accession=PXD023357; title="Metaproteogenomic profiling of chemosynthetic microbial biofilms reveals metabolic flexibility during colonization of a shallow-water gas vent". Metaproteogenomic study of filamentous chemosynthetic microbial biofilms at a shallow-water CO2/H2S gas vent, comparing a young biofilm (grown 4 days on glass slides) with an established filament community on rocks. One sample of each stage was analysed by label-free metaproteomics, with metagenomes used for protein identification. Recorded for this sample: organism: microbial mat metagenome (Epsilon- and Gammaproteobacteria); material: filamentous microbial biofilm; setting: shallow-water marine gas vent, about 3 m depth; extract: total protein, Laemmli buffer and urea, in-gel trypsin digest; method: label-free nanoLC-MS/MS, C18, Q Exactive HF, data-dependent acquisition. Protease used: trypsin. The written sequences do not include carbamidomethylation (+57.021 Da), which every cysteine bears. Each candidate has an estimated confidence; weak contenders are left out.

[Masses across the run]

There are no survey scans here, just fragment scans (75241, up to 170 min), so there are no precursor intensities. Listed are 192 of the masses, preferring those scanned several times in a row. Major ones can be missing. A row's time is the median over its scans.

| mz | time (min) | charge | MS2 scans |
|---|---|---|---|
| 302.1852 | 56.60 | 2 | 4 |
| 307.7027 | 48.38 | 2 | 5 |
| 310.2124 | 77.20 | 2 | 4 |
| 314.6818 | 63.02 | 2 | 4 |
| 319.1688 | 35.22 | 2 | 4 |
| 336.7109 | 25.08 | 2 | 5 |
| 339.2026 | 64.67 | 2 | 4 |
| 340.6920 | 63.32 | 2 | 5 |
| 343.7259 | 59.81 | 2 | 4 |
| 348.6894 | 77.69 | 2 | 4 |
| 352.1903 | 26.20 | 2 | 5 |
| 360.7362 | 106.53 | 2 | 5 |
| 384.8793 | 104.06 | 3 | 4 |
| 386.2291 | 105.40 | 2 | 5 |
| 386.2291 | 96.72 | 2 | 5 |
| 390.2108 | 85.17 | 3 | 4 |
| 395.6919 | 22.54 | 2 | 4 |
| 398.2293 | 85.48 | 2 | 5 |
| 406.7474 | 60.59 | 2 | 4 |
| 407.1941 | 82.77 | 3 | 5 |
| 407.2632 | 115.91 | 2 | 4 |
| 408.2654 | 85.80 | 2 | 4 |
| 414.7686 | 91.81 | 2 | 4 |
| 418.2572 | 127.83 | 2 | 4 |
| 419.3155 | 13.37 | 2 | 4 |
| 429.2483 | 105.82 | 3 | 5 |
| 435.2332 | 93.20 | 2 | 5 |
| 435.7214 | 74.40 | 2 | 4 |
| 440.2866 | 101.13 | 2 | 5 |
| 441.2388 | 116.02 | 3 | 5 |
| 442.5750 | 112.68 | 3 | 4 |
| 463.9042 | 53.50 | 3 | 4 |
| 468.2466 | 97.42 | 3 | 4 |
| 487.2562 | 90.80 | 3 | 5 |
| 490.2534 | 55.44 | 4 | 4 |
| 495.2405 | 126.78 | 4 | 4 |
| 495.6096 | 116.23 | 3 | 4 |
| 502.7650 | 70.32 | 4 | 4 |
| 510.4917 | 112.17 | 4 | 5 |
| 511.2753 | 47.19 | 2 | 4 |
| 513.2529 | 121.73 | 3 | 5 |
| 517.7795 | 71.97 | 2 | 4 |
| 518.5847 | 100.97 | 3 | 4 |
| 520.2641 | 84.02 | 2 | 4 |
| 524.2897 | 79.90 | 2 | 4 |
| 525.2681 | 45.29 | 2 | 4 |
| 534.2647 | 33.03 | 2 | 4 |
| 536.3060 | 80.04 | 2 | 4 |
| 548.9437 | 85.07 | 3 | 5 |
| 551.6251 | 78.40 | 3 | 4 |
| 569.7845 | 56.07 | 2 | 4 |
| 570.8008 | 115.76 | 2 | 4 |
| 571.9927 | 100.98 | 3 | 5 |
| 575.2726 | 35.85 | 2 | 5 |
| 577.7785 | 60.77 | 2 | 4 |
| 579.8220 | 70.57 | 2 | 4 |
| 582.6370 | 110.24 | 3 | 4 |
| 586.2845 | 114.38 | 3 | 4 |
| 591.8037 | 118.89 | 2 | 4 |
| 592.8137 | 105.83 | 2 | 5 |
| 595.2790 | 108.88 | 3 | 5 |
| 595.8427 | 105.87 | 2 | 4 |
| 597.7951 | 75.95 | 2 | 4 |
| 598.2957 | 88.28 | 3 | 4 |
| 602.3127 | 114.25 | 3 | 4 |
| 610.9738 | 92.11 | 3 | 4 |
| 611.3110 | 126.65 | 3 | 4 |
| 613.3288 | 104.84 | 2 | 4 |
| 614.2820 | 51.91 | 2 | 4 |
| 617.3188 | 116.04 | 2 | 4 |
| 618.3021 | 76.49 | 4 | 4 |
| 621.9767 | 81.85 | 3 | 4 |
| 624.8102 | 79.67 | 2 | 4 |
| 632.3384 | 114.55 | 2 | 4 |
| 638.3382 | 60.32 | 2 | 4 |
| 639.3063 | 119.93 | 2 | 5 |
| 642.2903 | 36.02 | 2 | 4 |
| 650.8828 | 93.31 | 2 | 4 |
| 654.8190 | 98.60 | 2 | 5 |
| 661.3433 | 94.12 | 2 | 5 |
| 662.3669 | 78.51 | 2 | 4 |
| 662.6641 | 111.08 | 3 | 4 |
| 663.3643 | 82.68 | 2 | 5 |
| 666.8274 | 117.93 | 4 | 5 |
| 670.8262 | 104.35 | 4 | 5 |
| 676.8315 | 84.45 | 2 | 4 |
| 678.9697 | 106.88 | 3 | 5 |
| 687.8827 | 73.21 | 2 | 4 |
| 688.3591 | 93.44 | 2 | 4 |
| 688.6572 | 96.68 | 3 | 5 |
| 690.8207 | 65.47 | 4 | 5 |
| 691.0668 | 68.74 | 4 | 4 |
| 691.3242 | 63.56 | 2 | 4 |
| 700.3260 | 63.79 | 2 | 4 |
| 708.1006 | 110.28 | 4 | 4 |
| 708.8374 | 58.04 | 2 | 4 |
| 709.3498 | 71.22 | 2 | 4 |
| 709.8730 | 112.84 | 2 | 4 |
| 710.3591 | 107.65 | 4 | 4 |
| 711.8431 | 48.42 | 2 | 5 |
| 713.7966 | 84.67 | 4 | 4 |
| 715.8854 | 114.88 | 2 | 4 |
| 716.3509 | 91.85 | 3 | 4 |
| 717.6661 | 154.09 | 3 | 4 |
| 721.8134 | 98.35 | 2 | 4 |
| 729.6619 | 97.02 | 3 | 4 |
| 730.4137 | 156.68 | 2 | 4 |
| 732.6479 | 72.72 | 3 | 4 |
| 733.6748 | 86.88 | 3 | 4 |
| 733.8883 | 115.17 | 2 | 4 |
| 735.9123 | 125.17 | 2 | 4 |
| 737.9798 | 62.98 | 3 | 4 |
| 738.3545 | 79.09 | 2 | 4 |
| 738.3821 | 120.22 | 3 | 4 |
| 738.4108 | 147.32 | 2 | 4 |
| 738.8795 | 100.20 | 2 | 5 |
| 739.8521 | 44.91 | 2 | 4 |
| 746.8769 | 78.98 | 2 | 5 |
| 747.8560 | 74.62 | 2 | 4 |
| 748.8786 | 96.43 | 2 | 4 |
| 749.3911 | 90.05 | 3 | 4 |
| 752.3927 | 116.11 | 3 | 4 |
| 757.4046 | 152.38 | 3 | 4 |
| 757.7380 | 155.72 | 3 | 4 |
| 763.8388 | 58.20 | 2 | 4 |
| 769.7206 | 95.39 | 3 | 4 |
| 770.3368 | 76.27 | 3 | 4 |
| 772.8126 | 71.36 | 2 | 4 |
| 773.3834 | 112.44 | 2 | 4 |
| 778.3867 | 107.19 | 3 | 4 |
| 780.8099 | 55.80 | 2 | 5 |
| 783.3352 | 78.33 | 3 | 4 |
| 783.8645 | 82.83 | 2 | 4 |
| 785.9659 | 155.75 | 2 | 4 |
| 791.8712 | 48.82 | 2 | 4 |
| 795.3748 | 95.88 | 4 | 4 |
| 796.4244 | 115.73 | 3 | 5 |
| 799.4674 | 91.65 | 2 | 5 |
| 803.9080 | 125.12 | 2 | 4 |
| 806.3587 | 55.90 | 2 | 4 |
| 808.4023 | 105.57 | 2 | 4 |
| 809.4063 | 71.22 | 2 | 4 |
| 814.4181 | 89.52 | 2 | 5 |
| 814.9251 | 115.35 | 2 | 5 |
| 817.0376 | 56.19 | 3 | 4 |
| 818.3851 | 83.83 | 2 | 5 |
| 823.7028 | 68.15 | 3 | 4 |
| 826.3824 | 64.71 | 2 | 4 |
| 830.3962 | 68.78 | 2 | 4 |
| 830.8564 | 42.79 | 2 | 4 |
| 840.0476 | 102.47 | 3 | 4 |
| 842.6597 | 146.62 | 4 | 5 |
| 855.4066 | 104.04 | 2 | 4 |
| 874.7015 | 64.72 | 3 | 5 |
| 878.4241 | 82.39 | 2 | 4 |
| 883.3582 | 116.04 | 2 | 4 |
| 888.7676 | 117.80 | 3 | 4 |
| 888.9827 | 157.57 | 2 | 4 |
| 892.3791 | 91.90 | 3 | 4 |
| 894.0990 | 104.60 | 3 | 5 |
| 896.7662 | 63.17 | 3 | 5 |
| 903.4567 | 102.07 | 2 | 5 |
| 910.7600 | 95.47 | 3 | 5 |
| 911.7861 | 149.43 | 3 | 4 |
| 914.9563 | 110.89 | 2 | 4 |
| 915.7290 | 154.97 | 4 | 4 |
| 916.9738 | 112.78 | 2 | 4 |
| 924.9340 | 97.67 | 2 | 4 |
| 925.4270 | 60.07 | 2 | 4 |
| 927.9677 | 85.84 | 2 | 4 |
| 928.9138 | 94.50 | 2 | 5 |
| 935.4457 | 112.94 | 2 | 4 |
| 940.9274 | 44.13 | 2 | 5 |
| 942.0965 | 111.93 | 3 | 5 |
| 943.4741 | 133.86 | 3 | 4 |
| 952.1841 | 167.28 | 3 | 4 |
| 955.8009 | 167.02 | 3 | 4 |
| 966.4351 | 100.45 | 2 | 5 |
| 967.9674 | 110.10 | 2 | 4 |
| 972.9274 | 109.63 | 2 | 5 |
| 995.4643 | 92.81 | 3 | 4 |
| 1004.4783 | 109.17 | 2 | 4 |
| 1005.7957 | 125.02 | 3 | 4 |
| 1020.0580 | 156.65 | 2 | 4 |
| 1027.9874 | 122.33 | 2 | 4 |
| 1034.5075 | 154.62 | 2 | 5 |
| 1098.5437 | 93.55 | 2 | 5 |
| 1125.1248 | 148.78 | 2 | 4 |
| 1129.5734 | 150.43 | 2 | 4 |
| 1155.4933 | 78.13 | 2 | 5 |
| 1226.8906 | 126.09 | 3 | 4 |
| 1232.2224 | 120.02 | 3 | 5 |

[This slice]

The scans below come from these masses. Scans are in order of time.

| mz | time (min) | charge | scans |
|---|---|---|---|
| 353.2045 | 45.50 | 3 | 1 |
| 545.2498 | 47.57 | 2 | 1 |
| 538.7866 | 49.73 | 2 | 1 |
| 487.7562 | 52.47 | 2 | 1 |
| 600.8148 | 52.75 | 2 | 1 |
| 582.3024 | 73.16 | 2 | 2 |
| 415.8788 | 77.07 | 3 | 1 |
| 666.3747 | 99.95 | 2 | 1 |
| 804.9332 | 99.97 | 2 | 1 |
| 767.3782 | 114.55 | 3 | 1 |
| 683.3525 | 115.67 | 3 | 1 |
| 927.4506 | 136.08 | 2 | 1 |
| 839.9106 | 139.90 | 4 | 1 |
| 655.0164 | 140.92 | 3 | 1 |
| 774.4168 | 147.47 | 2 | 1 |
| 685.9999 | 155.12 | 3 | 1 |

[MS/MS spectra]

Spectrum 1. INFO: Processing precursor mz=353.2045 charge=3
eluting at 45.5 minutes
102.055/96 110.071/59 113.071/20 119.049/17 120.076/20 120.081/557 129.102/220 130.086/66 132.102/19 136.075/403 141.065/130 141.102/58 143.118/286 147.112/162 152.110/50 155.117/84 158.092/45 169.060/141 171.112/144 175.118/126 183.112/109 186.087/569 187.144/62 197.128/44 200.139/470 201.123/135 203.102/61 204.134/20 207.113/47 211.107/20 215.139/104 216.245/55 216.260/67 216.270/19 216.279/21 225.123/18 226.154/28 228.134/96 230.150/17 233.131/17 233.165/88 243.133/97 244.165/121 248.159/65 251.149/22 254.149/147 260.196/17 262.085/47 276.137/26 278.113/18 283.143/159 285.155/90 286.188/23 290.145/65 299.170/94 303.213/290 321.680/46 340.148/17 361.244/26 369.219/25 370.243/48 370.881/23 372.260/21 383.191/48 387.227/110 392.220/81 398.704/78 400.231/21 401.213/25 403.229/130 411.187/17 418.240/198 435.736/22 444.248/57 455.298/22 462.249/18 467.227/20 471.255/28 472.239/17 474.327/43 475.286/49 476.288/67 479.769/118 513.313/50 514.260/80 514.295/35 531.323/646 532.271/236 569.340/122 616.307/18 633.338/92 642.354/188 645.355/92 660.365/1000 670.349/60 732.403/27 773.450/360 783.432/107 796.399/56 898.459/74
Proposed sequence: VANIELDRK, probability 99%
Fragment matches:
m/z 102.06: immonium E
m/z 129.10: y1-H2O
m/z 130.09: y1-NH3
m/z 143.12: a2
m/z 147.11: y1
m/z 152.11: y2++
m/z 171.11: b2
m/z 285.16: b3
m/z 286.19: y2-NH3
m/z 299.17: internal ANI
m/z 303.21: y2
m/z 321.68: y5-H2O++
m/z 387.23: y6++
m/z 400.23: y3-H2O
m/z 401.21: y3-NH3
m/z 418.24: y3
m/z 435.74: y7-NH3++
m/z 444.25: y7++
m/z 471.26: y8-NH3++
m/z 479.77: y8++
m/z 513.31: y4-H2O
m/z 514.26: internal ELDR
m/z 514.30: y4-NH3
m/z 531.32: y4
m/z 642.35: y5-H2O
m/z 660.37: y5
m/z 773.45: y6

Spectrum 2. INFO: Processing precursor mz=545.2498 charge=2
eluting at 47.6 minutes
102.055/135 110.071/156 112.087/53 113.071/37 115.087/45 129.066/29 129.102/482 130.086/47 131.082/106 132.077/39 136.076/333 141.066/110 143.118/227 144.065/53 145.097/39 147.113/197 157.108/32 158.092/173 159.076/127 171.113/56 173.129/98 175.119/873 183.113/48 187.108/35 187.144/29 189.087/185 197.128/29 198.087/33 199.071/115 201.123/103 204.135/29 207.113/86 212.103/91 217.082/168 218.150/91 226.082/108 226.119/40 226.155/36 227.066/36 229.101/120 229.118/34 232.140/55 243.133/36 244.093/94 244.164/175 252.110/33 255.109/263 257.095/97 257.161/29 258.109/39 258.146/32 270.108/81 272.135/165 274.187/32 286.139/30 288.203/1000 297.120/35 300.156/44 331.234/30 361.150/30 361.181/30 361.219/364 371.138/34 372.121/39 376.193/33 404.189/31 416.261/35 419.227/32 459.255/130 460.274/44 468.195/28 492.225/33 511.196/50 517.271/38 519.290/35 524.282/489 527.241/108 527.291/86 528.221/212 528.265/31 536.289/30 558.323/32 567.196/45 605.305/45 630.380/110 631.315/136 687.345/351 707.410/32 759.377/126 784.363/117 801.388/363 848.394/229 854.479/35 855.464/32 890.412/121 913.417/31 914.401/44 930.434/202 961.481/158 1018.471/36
Proposed sequence: no peptide assigned

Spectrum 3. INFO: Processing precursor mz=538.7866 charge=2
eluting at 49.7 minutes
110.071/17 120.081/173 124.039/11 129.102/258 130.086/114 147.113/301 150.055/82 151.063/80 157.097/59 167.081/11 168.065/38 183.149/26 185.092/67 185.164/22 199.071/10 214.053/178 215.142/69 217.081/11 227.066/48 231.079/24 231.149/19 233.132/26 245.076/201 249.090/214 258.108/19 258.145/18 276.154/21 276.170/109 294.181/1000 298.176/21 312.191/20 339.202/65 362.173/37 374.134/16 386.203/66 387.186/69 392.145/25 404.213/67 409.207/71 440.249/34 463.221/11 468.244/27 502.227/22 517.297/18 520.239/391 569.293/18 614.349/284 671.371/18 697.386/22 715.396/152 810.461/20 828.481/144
Proposed sequence: TM[+15.9949]ITPIQEK, probability 99%
Fragment matches:
m/z 129.10: y1-H2O
m/z 130.09: y1-NH3
m/z 147.11: y1
m/z 185.09: b2-CH4SO
m/z 231.08: b2-H2O
m/z 249.09: b2
m/z 258.15: y2-H2O
m/z 276.15: y2
m/z 294.18: internal ITP-H2O
m/z 298.18: b3-CH4SO
m/z 312.19: internal ITP
m/z 339.20: internal PIQ
m/z 362.17: b3
m/z 386.20: y3-H2O
m/z 387.19: y3-NH3
m/z 404.21: y3
m/z 440.25: internal TPIQ
m/z 463.22: b4
m/z 468.24: internal PIQE
m/z 517.30: y4
m/z 614.35: y5
m/z 697.39: y6-H2O
m/z 715.40: y6
m/z 828.48: y7

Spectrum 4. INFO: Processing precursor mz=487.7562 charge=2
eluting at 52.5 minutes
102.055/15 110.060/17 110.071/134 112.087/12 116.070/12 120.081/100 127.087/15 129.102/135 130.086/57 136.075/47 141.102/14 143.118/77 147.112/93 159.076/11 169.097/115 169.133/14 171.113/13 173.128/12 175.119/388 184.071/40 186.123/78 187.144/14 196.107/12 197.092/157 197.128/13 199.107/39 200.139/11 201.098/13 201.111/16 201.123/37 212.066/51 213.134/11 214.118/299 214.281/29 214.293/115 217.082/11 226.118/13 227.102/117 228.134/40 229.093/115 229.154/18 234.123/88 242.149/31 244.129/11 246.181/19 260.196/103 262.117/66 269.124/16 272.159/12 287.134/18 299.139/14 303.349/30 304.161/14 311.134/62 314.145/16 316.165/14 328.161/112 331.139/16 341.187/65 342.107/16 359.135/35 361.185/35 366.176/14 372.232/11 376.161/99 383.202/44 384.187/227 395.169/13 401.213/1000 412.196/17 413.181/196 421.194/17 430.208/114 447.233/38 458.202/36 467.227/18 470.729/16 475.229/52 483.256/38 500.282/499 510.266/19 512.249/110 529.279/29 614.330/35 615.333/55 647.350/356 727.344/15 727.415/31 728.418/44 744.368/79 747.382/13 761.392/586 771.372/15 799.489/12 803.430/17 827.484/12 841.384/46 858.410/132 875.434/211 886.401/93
Proposed sequence: VNNFVPER, probability 99%
Fragment matches:
m/z 102.06: immonium E
m/z 112.09: immonium R-NH3
m/z 120.08: immonium F
m/z 169.13: internal VP-CO
m/z 175.12: y1
m/z 186.12: a2
m/z 196.11: b2-H2O
m/z 197.09: b2-NH3
m/z 197.13: internal VP
m/z 199.11: internal PE-CO
m/z 201.10: internal NN-CO
m/z 214.12: b2
m/z 227.10: internal PE
m/z 229.09: internal NN
m/z 234.12: internal NF-CO
m/z 262.12: internal NF
m/z 287.13: y2-NH3
m/z 304.16: y2
m/z 311.13: b3-NH3
m/z 328.16: b3
m/z 361.19: internal NFV
m/z 376.16: internal NNF
m/z 383.20: y3-H2O
m/z 384.19: y3-NH3
m/z 401.21: y3
m/z 447.23: a4
m/z 458.20: b4-NH3
m/z 475.23: b4
m/z 483.26: y4-NH3
m/z 500.28: y4
m/z 647.35: y5
m/z 744.37: y6-NH3
m/z 761.39: y6
m/z 858.41: y7-NH3
m/z 875.43: y7

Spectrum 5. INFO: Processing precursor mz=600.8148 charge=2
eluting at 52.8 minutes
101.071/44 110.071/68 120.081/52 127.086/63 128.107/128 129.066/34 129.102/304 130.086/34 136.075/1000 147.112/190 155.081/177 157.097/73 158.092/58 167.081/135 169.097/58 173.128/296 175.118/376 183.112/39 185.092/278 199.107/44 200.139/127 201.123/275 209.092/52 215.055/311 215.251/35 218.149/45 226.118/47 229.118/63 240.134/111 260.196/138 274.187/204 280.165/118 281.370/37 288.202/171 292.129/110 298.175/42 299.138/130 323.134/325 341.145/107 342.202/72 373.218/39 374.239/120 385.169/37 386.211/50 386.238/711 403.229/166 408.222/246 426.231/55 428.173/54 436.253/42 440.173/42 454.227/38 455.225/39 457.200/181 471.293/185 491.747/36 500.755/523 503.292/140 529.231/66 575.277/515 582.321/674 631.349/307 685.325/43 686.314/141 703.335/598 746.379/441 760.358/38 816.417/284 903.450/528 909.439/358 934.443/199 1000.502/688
Proposed sequence: VTPSIQGDEVR, probability 99%
Fragment matches:
m/z 101.07: immonium Q
m/z 158.09: y1-NH3
m/z 173.13: a2
m/z 175.12: y1
m/z 183.11: b2-H2O
m/z 201.12: b2
m/z 274.19: y2
m/z 280.17: b3-H2O
m/z 298.18: b3
m/z 403.23: y3
m/z 426.23: internal PSIQ
m/z 491.75: y9-H2O++
m/z 500.76: y9++
m/z 575.28: y5
m/z 685.33: y6-H2O
m/z 686.31: y6-NH3
m/z 703.34: y6
m/z 816.42: y7
m/z 903.45: y8
m/z 1000.50: y9

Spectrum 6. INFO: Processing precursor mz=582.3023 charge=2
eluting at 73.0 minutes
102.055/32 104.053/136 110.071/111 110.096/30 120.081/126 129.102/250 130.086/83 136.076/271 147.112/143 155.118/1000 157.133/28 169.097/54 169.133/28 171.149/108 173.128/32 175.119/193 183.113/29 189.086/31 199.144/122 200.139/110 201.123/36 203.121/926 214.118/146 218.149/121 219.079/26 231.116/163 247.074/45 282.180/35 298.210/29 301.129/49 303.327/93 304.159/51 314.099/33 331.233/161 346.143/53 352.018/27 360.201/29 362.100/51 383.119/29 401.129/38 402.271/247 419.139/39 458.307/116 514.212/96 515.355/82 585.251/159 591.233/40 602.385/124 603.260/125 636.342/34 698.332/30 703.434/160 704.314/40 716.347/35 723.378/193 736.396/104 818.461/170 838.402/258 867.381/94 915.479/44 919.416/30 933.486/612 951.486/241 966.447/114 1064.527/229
Proposed sequence: VMDDTSIALAK, probability 99%
Fragment matches:
m/z 104.05: immonium M
m/z 129.10: y1-H2O
m/z 130.09: y1-NH3
m/z 147.11: y1
m/z 189.09: internal TS
m/z 200.14: y2-H2O
m/z 201.12: y2-NH3
m/z 203.12: a2
m/z 218.15: y2
m/z 219.08: internal MD-CO
m/z 231.12: b2
m/z 247.07: internal MD
m/z 298.21: internal IAL
m/z 331.23: y3
m/z 346.14: b3
m/z 362.10: internal MDD
m/z 402.27: y4
m/z 419.14: internal DDTS
m/z 515.36: y5
m/z 602.39: y6
m/z 703.43: y7
m/z 818.46: y8
m/z 915.48: y9-H2O
m/z 933.49: y9
m/z 1064.53: y10

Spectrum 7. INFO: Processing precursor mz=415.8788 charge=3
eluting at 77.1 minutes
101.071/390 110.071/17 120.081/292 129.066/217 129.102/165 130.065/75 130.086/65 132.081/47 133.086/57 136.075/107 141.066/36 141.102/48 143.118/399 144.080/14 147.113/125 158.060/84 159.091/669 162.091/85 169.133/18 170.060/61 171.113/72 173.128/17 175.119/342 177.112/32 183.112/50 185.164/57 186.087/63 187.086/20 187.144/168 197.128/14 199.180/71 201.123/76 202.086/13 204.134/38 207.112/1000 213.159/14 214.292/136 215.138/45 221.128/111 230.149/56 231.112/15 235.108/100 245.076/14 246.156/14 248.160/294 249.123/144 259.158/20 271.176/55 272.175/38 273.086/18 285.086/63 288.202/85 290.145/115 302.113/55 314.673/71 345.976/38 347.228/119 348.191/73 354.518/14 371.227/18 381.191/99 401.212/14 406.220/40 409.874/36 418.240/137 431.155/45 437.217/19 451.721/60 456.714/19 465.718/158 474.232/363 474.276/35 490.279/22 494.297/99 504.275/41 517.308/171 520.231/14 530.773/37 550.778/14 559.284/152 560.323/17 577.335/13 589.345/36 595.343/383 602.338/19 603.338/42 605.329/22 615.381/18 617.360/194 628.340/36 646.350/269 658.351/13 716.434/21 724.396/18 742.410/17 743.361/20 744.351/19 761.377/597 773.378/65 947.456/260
Proposed sequence: GAGLWEE[+14.0157]AKDR, probability 45%; GAGLWE[+14.0157]EAKDR, probability 40%
Fragment matches (first sequence):
m/z 101.07: a2
m/z 129.07: b2
m/z 159.09: immonium W
m/z 175.12: y1
m/z 186.09: b3
m/z 290.15: y2
m/z 381.19: y6++
m/z 401.21: y3-NH3
m/z 409.87: precursor-H2O+++
m/z 418.24: y3
m/z 465.72: y7-NH3++
m/z 474.23: y7++
m/z 530.77: y8++
m/z 559.28: y9++
m/z 743.36: y6-H2O
m/z 744.35: y6-NH3
m/z 761.38: y6
m/z 947.46: y7

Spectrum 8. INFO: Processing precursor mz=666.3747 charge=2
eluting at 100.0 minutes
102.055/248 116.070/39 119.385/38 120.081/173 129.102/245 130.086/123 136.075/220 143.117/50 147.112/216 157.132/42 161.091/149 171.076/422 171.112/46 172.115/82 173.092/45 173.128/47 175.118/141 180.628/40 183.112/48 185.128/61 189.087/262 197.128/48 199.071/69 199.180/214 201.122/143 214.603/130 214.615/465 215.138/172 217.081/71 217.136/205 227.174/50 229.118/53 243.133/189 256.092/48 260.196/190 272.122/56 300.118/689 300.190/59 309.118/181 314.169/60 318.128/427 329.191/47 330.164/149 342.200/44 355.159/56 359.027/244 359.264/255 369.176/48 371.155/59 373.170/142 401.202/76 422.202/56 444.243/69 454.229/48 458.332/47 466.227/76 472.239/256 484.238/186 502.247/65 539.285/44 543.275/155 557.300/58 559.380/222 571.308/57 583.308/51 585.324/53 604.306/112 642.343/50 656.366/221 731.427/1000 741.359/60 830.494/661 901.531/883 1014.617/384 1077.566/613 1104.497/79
Proposed sequence: TSELAVGDTVVIK, probability 99%
Fragment matches:
m/z 102.06: immonium E
m/z 129.10: y1-H2O
m/z 130.09: y1-NH3
m/z 143.12: internal AV-CO
m/z 147.11: y1
m/z 157.13: internal LA-CO
m/z 161.09: a2
m/z 171.08: b2-H2O
m/z 171.11: internal AV
m/z 173.13: internal TV-CO
m/z 183.11: internal TV-H2O
m/z 185.13: internal LA
m/z 189.09: b2
m/z 199.07: internal SE-H2O
m/z 201.12: internal TV
m/z 215.14: internal EL-CO
m/z 217.08: internal SE
m/z 243.13: internal EL
m/z 260.20: y2
m/z 272.12: internal VGD
m/z 300.12: b3-H2O
m/z 300.19: internal TVV
m/z 314.17: internal ELA
m/z 318.13: b3
m/z 329.19: y6-NH3++
m/z 330.16: internal SEL
m/z 359.26: y3
m/z 373.17: internal VGDT
m/z 401.20: internal SELA
m/z 458.33: y4
m/z 484.24: b5-H2O
m/z 502.25: b5
m/z 559.38: y5
m/z 583.31: b6-H2O
m/z 731.43: y7
m/z 830.49: y8
m/z 901.53: y9
m/z 1014.62: y10

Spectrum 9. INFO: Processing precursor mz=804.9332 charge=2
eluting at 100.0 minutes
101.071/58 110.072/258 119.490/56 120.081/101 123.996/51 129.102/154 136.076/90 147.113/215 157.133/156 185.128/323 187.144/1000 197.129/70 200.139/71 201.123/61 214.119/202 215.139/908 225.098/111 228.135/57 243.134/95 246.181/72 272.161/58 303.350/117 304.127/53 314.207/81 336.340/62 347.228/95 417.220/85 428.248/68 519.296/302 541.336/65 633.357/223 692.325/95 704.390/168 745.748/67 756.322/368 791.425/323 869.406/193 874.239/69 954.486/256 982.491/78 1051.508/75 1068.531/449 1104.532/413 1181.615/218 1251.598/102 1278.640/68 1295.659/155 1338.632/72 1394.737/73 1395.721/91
Proposed sequence: TIVNLNYSAGTQSLK, probability 99%
Fragment matches:
m/z 101.07: immonium Q
m/z 129.10: y1-H2O
m/z 136.08: immonium Y
m/z 147.11: y1
m/z 187.14: a2
m/z 197.13: b2-H2O
m/z 200.14: internal NL-CO
m/z 201.12: internal SL
m/z 214.12: internal VN
m/z 215.14: b2
m/z 228.14: internal NL
m/z 314.21: b3
m/z 347.23: y3
m/z 428.25: b4
m/z 541.34: b5
m/z 633.36: y6
m/z 704.39: y7
m/z 791.43: y8
m/z 954.49: y9
m/z 1051.51: y10-NH3
m/z 1068.53: y10
m/z 1181.62: y11
m/z 1278.64: y12-NH3
m/z 1295.66: y12
m/z 1394.74: y13

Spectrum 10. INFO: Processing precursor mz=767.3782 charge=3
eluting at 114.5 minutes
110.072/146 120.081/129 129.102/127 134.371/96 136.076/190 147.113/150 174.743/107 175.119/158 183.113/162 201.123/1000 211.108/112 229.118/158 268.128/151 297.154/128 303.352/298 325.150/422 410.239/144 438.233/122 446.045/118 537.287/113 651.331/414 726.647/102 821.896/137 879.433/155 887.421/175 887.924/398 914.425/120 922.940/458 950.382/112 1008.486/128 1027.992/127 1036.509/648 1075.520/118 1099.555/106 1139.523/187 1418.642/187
Proposed sequence: EVGGLANQLAAHMDIENPQHR, probability 90%
Fragment matches:
m/z 110.07: immonium H
m/z 175.12: y1
m/z 201.12: a2
m/z 211.11: b2-H2O
m/z 229.12: b2
m/z 268.13: b3-H2O
m/z 325.15: b4-H2O
m/z 438.23: b5-H2O
m/z 537.29: y4
m/z 651.33: y5
m/z 821.90: y14-NH3++
m/z 887.42: y15++
m/z 914.43: y16-NH3++
m/z 922.94: y16++
m/z 1008.49: y8
m/z 1027.99: y19-NH3++
m/z 1036.51: y19++
m/z 1139.52: y9
m/z 1418.64: y12

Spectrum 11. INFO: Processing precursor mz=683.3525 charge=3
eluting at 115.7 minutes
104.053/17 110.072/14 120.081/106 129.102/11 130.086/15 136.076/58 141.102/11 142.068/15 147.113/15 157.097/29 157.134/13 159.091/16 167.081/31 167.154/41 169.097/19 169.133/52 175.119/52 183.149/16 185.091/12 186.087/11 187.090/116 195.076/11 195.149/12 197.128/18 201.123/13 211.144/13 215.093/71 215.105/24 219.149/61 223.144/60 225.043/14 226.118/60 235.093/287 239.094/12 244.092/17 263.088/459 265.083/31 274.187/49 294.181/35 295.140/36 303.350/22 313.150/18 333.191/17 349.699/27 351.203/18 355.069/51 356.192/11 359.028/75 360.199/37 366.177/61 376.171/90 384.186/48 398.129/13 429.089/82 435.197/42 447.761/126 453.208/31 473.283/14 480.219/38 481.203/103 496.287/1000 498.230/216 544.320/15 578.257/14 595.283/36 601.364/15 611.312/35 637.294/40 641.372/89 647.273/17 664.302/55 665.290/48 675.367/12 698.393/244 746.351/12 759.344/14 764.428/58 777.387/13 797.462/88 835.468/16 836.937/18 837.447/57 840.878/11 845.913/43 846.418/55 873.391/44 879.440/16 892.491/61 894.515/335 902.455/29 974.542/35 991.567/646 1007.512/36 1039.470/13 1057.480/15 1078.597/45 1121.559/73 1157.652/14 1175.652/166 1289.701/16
Proposed sequence: MMIPAGSANPSPPVGPALGQR, probability 99%
Fragment matches:
m/z 104.05: immonium M
m/z 129.10: internal VG-CO
m/z 141.10: internal PA-CO
m/z 157.10: internal VG
m/z 167.08: internal PS-H2O
m/z 169.10: internal PA
m/z 169.13: internal PV-CO
m/z 175.12: y1
m/z 183.15: internal IP-CO
m/z 185.09: internal PS
m/z 186.09: internal AN
m/z 197.13: internal PV
m/z 211.14: internal IP
m/z 226.12: internal PAG
m/z 235.09: a2
m/z 263.09: b2
m/z 294.18: internal PPV
m/z 313.15: internal PAGS
m/z 349.70: y7++
m/z 351.20: internal PPVG
m/z 360.20: y3
m/z 376.17: b3
m/z 384.19: internal PAGSA
m/z 447.76: y9++
m/z 473.28: y4
m/z 496.29: y10++
m/z 498.23: internal PAGSAN
m/z 544.32: y5
m/z 641.37: y6
m/z 698.39: y7
m/z 759.34: b8
m/z 797.46: y8
m/z 836.94: y18++
m/z 873.39: b9
m/z 894.52: y9
m/z 974.54: y10-NH3
m/z 991.57: y10
m/z 1039.47: b11-H2O
m/z 1057.48: b11
m/z 1078.60: y11
m/z 1175.65: y12
m/z 1289.70: y13

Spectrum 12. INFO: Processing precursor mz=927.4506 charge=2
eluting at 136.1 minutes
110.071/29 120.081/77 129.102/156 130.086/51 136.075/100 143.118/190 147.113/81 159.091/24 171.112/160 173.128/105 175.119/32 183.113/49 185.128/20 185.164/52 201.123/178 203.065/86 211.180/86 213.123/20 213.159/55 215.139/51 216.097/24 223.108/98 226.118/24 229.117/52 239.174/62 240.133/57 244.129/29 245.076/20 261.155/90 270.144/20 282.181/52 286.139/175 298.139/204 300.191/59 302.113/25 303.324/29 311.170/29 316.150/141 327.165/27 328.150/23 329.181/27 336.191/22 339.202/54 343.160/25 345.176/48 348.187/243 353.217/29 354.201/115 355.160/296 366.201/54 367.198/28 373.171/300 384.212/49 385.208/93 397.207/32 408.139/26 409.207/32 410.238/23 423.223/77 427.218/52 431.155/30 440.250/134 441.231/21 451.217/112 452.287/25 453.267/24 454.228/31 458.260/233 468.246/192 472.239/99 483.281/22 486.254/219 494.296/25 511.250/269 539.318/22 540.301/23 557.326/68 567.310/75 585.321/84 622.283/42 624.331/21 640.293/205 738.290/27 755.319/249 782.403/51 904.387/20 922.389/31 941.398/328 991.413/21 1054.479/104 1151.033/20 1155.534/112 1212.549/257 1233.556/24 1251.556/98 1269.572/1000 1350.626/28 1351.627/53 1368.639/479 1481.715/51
Proposed sequence: GLDSLVGGTIWDEYSNK, probability 99%
Fragment matches:
m/z 129.10: y1-H2O
m/z 130.09: y1-NH3
m/z 136.08: immonium Y
m/z 143.12: a2
m/z 147.11: y1
m/z 159.09: immonium W
m/z 171.11: b2
m/z 173.13: internal SL-CO
m/z 183.11: internal SL-H2O
m/z 185.16: internal LV-CO
m/z 201.12: internal SL
m/z 203.07: internal DS
m/z 213.16: internal LV
m/z 215.14: internal TI
m/z 216.10: internal GGT
m/z 229.12: internal LD
m/z 244.13: y2-NH3
m/z 245.08: internal DE
m/z 261.16: y2
m/z 282.18: internal SLV-H2O
m/z 286.14: b3
m/z 298.14: internal LDS-H2O
m/z 300.19: internal SLV
m/z 302.11: internal WD
m/z 316.15: internal LDS
m/z 329.18: internal GGTI
m/z 345.18: a4
m/z 348.19: y3
m/z 355.16: b4-H2O
m/z 373.17: b4
m/z 408.14: internal DEY
m/z 431.16: internal WDE
m/z 458.26: a5
m/z 468.25: b5-H2O
m/z 486.25: b5
m/z 511.25: y4
m/z 557.33: a6
m/z 567.31: b6-H2O
m/z 585.32: b6
m/z 622.28: y5-H2O
m/z 624.33: b7-H2O
m/z 640.29: y5
m/z 738.29: y6-NH3
m/z 755.32: y6
m/z 782.40: b9-H2O
m/z 941.40: y7
m/z 1054.48: y8
m/z 1155.53: y9
m/z 1212.55: y10
m/z 1251.56: y11-H2O
m/z 1269.57: y11
m/z 1350.63: y12-H2O
m/z 1368.64: y12
m/z 1481.72: y13

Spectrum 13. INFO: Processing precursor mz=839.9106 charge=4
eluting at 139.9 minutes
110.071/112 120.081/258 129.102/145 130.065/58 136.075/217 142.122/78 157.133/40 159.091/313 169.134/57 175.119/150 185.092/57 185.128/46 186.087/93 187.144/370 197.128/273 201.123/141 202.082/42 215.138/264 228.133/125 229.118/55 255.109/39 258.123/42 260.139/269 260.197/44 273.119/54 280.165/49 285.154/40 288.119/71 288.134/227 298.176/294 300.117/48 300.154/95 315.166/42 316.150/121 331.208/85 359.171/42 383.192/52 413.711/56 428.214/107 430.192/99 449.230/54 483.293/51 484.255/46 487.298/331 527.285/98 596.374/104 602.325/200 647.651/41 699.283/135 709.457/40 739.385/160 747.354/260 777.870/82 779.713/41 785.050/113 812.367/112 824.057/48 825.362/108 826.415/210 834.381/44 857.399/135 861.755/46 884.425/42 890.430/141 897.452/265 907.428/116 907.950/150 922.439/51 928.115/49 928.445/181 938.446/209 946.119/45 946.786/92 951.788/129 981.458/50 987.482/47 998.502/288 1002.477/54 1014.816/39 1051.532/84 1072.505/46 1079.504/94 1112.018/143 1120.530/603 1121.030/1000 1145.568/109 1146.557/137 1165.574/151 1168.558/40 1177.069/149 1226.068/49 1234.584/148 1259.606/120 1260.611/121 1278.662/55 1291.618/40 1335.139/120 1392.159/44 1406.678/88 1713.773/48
Proposed sequence: LTAWAESLELPSDKVCFFNFTASHDGVGVR at M+3, probability 85%; LTAWAESLELPSDKVCFFN[+0.9840]FTASHDGVGVR at M+2, probability 15%
Fragment matches (first sequence):
m/z 110.07: immonium H
m/z 120.08: immonium F
m/z 159.09: immonium W
m/z 175.12: y1
m/z 185.09: internal PS
m/z 187.14: a2
m/z 197.13: b2-H2O
m/z 201.12: internal SL
m/z 215.14: b2
m/z 258.12: internal AW
m/z 280.17: internal LPS-H2O
m/z 288.12: internal AES
m/z 298.18: internal LPS
m/z 300.12: internal PSD
m/z 331.21: y3
m/z 359.17: internal TAW
m/z 413.71: y8++
m/z 428.21: internal PSDK
m/z 449.23: y9++
m/z 487.30: y5
m/z 527.29: internal PSDKV
m/z 602.33: y6
m/z 647.65: y17+++
m/z 739.39: y7
m/z 747.35: y20+++
m/z 785.05: y21+++
m/z 826.42: y8
m/z 857.40: y15++
m/z 897.45: y9
m/z 998.50: y10
m/z 1112.02: y20-NH3++
m/z 1120.53: y20++
m/z 1121.03: y20++ iso1
m/z 1145.57: y11
m/z 1168.56: y21-NH3++
m/z 1177.07: y21++
m/z 1259.61: y12
m/z 1260.61: y12 iso1
m/z 1406.68: y13
m/z 1713.77: y15

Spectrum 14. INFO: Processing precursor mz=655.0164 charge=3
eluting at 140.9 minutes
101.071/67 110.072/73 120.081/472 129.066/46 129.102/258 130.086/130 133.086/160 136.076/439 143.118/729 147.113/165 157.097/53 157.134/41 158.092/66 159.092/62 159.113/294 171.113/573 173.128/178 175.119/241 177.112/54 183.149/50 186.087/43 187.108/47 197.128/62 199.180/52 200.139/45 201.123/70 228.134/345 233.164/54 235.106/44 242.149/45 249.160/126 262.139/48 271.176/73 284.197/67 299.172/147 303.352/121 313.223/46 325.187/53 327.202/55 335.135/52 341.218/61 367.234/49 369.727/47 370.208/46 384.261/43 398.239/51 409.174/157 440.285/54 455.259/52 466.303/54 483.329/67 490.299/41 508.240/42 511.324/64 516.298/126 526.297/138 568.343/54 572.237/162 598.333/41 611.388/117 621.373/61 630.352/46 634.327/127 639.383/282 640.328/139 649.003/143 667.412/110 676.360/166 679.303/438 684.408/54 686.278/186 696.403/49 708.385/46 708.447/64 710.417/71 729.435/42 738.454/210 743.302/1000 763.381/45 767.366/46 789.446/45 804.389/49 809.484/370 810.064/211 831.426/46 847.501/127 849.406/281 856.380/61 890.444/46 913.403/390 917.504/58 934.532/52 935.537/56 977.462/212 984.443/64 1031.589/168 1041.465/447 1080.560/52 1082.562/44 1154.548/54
Proposed sequence: ANIVVLGAGTGGMPAAYELR at M+3, probability 45%
Fragment matches:
m/z 136.08: immonium Y
m/z 158.09: a2
m/z 175.12: y1
m/z 186.09: b2
m/z 271.18: a3
m/z 299.17: b3
m/z 398.24: b4
m/z 667.41: b7
m/z 738.45: b8
m/z 935.54: b11-H2O

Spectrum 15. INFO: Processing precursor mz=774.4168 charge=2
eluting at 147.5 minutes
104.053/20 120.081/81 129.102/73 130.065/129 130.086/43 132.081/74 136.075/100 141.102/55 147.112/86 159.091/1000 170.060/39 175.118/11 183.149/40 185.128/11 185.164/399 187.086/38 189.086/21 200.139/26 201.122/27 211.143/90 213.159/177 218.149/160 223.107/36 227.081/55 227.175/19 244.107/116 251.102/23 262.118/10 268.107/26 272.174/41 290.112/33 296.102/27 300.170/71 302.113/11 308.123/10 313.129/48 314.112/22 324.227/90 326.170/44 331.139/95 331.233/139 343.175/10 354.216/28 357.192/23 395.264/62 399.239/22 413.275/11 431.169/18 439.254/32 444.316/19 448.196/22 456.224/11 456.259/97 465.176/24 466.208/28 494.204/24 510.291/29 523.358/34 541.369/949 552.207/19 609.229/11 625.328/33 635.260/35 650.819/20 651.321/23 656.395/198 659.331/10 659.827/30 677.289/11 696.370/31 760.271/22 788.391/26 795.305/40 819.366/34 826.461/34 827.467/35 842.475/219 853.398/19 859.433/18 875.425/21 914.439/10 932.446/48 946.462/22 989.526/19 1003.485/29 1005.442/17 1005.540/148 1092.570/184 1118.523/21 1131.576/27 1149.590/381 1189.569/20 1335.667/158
Proposed sequence: VIWGSYWDPLLAK, probability 50%; VLWGSYWDPLLAK, probability 50%
Fragment matches (first sequence):
m/z 129.10: y1-H2O
m/z 130.09: y1-NH3
m/z 136.08: immonium Y
m/z 147.11: y1
m/z 159.09: immonium W
m/z 183.15: internal PL-CO
m/z 185.13: internal LA
m/z 185.16: a2
m/z 200.14: y2-H2O
m/z 201.12: y2-NH3
m/z 211.14: internal PL
m/z 213.16: b2
m/z 218.15: y2
m/z 223.11: internal SY-CO
m/z 227.18: internal LL
m/z 244.11: internal WG
m/z 251.10: internal SY
m/z 272.17: internal IW-CO
m/z 290.11: internal GSY-H2O
m/z 300.17: internal IW
m/z 302.11: internal WD
m/z 308.12: internal GSY
m/z 313.13: internal WGS-H2O
m/z 324.23: internal PLL
m/z 326.17: internal DPL
m/z 331.14: internal WGS
m/z 331.23: y3
m/z 357.19: internal IWG
m/z 395.26: internal PLLA
m/z 399.24: b3
m/z 439.25: internal DPLL
m/z 444.32: y4
m/z 456.26: b4
m/z 465.18: internal YWD
m/z 494.20: internal WGSY
m/z 541.37: y5
m/z 552.21: internal SYWD
m/z 656.40: y6
m/z 659.33: y11-H2O++
m/z 659.83: y11-NH3++
m/z 842.48: y7
m/z 1005.54: y8
m/z 1092.57: y9
m/z 1131.58: y10-H2O
m/z 1149.59: y10
m/z 1335.67: y11

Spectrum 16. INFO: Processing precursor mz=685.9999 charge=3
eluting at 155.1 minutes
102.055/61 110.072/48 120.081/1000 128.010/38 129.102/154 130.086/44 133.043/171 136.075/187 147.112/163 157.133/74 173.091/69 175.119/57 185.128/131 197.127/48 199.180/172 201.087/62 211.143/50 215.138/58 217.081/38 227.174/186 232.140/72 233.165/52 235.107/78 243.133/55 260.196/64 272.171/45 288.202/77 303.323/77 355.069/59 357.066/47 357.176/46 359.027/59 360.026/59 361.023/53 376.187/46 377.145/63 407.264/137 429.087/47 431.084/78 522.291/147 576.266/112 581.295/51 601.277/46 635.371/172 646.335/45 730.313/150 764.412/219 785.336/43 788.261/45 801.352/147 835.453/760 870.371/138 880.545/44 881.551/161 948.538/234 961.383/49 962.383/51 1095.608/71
Proposed sequence: VGANCVEACFIAELDFLK, probability 99%
Fragment matches:
m/z 102.06: immonium E
m/z 120.08: immonium F
m/z 129.10: a2
m/z 130.09: y1-NH3
m/z 133.04: immonium C(cam)
m/z 147.11: y1
m/z 157.13: internal IA-CO
m/z 173.09: internal EA-CO
m/z 185.13: internal IA
m/z 201.09: internal EA
m/z 215.14: internal EL-CO
m/z 243.13: internal EL
m/z 260.20: y2
m/z 376.19: internal LDF
m/z 407.26: y3
m/z 522.29: y4
m/z 601.28: b6
m/z 635.37: y5
m/z 730.31: b7
m/z 764.41: y6
m/z 801.35: b8
m/z 835.45: y7
m/z 948.54: y8
m/z 961.38: b9
m/z 962.38: b9 iso1
m/z 1095.61: y9

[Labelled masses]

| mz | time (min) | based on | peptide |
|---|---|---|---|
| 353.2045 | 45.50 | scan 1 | VANIELDRK |
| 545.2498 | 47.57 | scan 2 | unlabelled |
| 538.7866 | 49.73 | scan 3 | TM[+15.9949]ITPIQEK |
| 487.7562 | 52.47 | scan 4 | VNNFVPER |
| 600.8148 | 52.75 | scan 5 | VTPSIQGDEVR |
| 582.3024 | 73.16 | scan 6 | VMDDTSIALAK |
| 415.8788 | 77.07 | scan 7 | GAGLWEE[+14.0157]AKDR (site uncertain) |
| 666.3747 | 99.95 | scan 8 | TSELAVGDTVVIK |
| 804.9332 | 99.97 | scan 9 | TIVNLNYSAGTQSLK |
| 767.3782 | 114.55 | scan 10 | EVGGLANQLAAHMDIENPQHR |
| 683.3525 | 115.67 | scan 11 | MMIPAGSANPSPPVGPALGQR |
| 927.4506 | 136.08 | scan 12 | GLDSLVGGTIWDEYSNK |
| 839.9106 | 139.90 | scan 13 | LTAWAESLELPSDKVCFFNFTASHDGVGVR at M+3 |
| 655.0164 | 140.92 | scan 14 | ANIVVLGAGTGGMPAAYELR at M+3 (only a guess) |
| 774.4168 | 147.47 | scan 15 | VIWGSYWDPLLAK (I or L uncertain) |
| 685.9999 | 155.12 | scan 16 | VGANCVEACFIAELDFLK |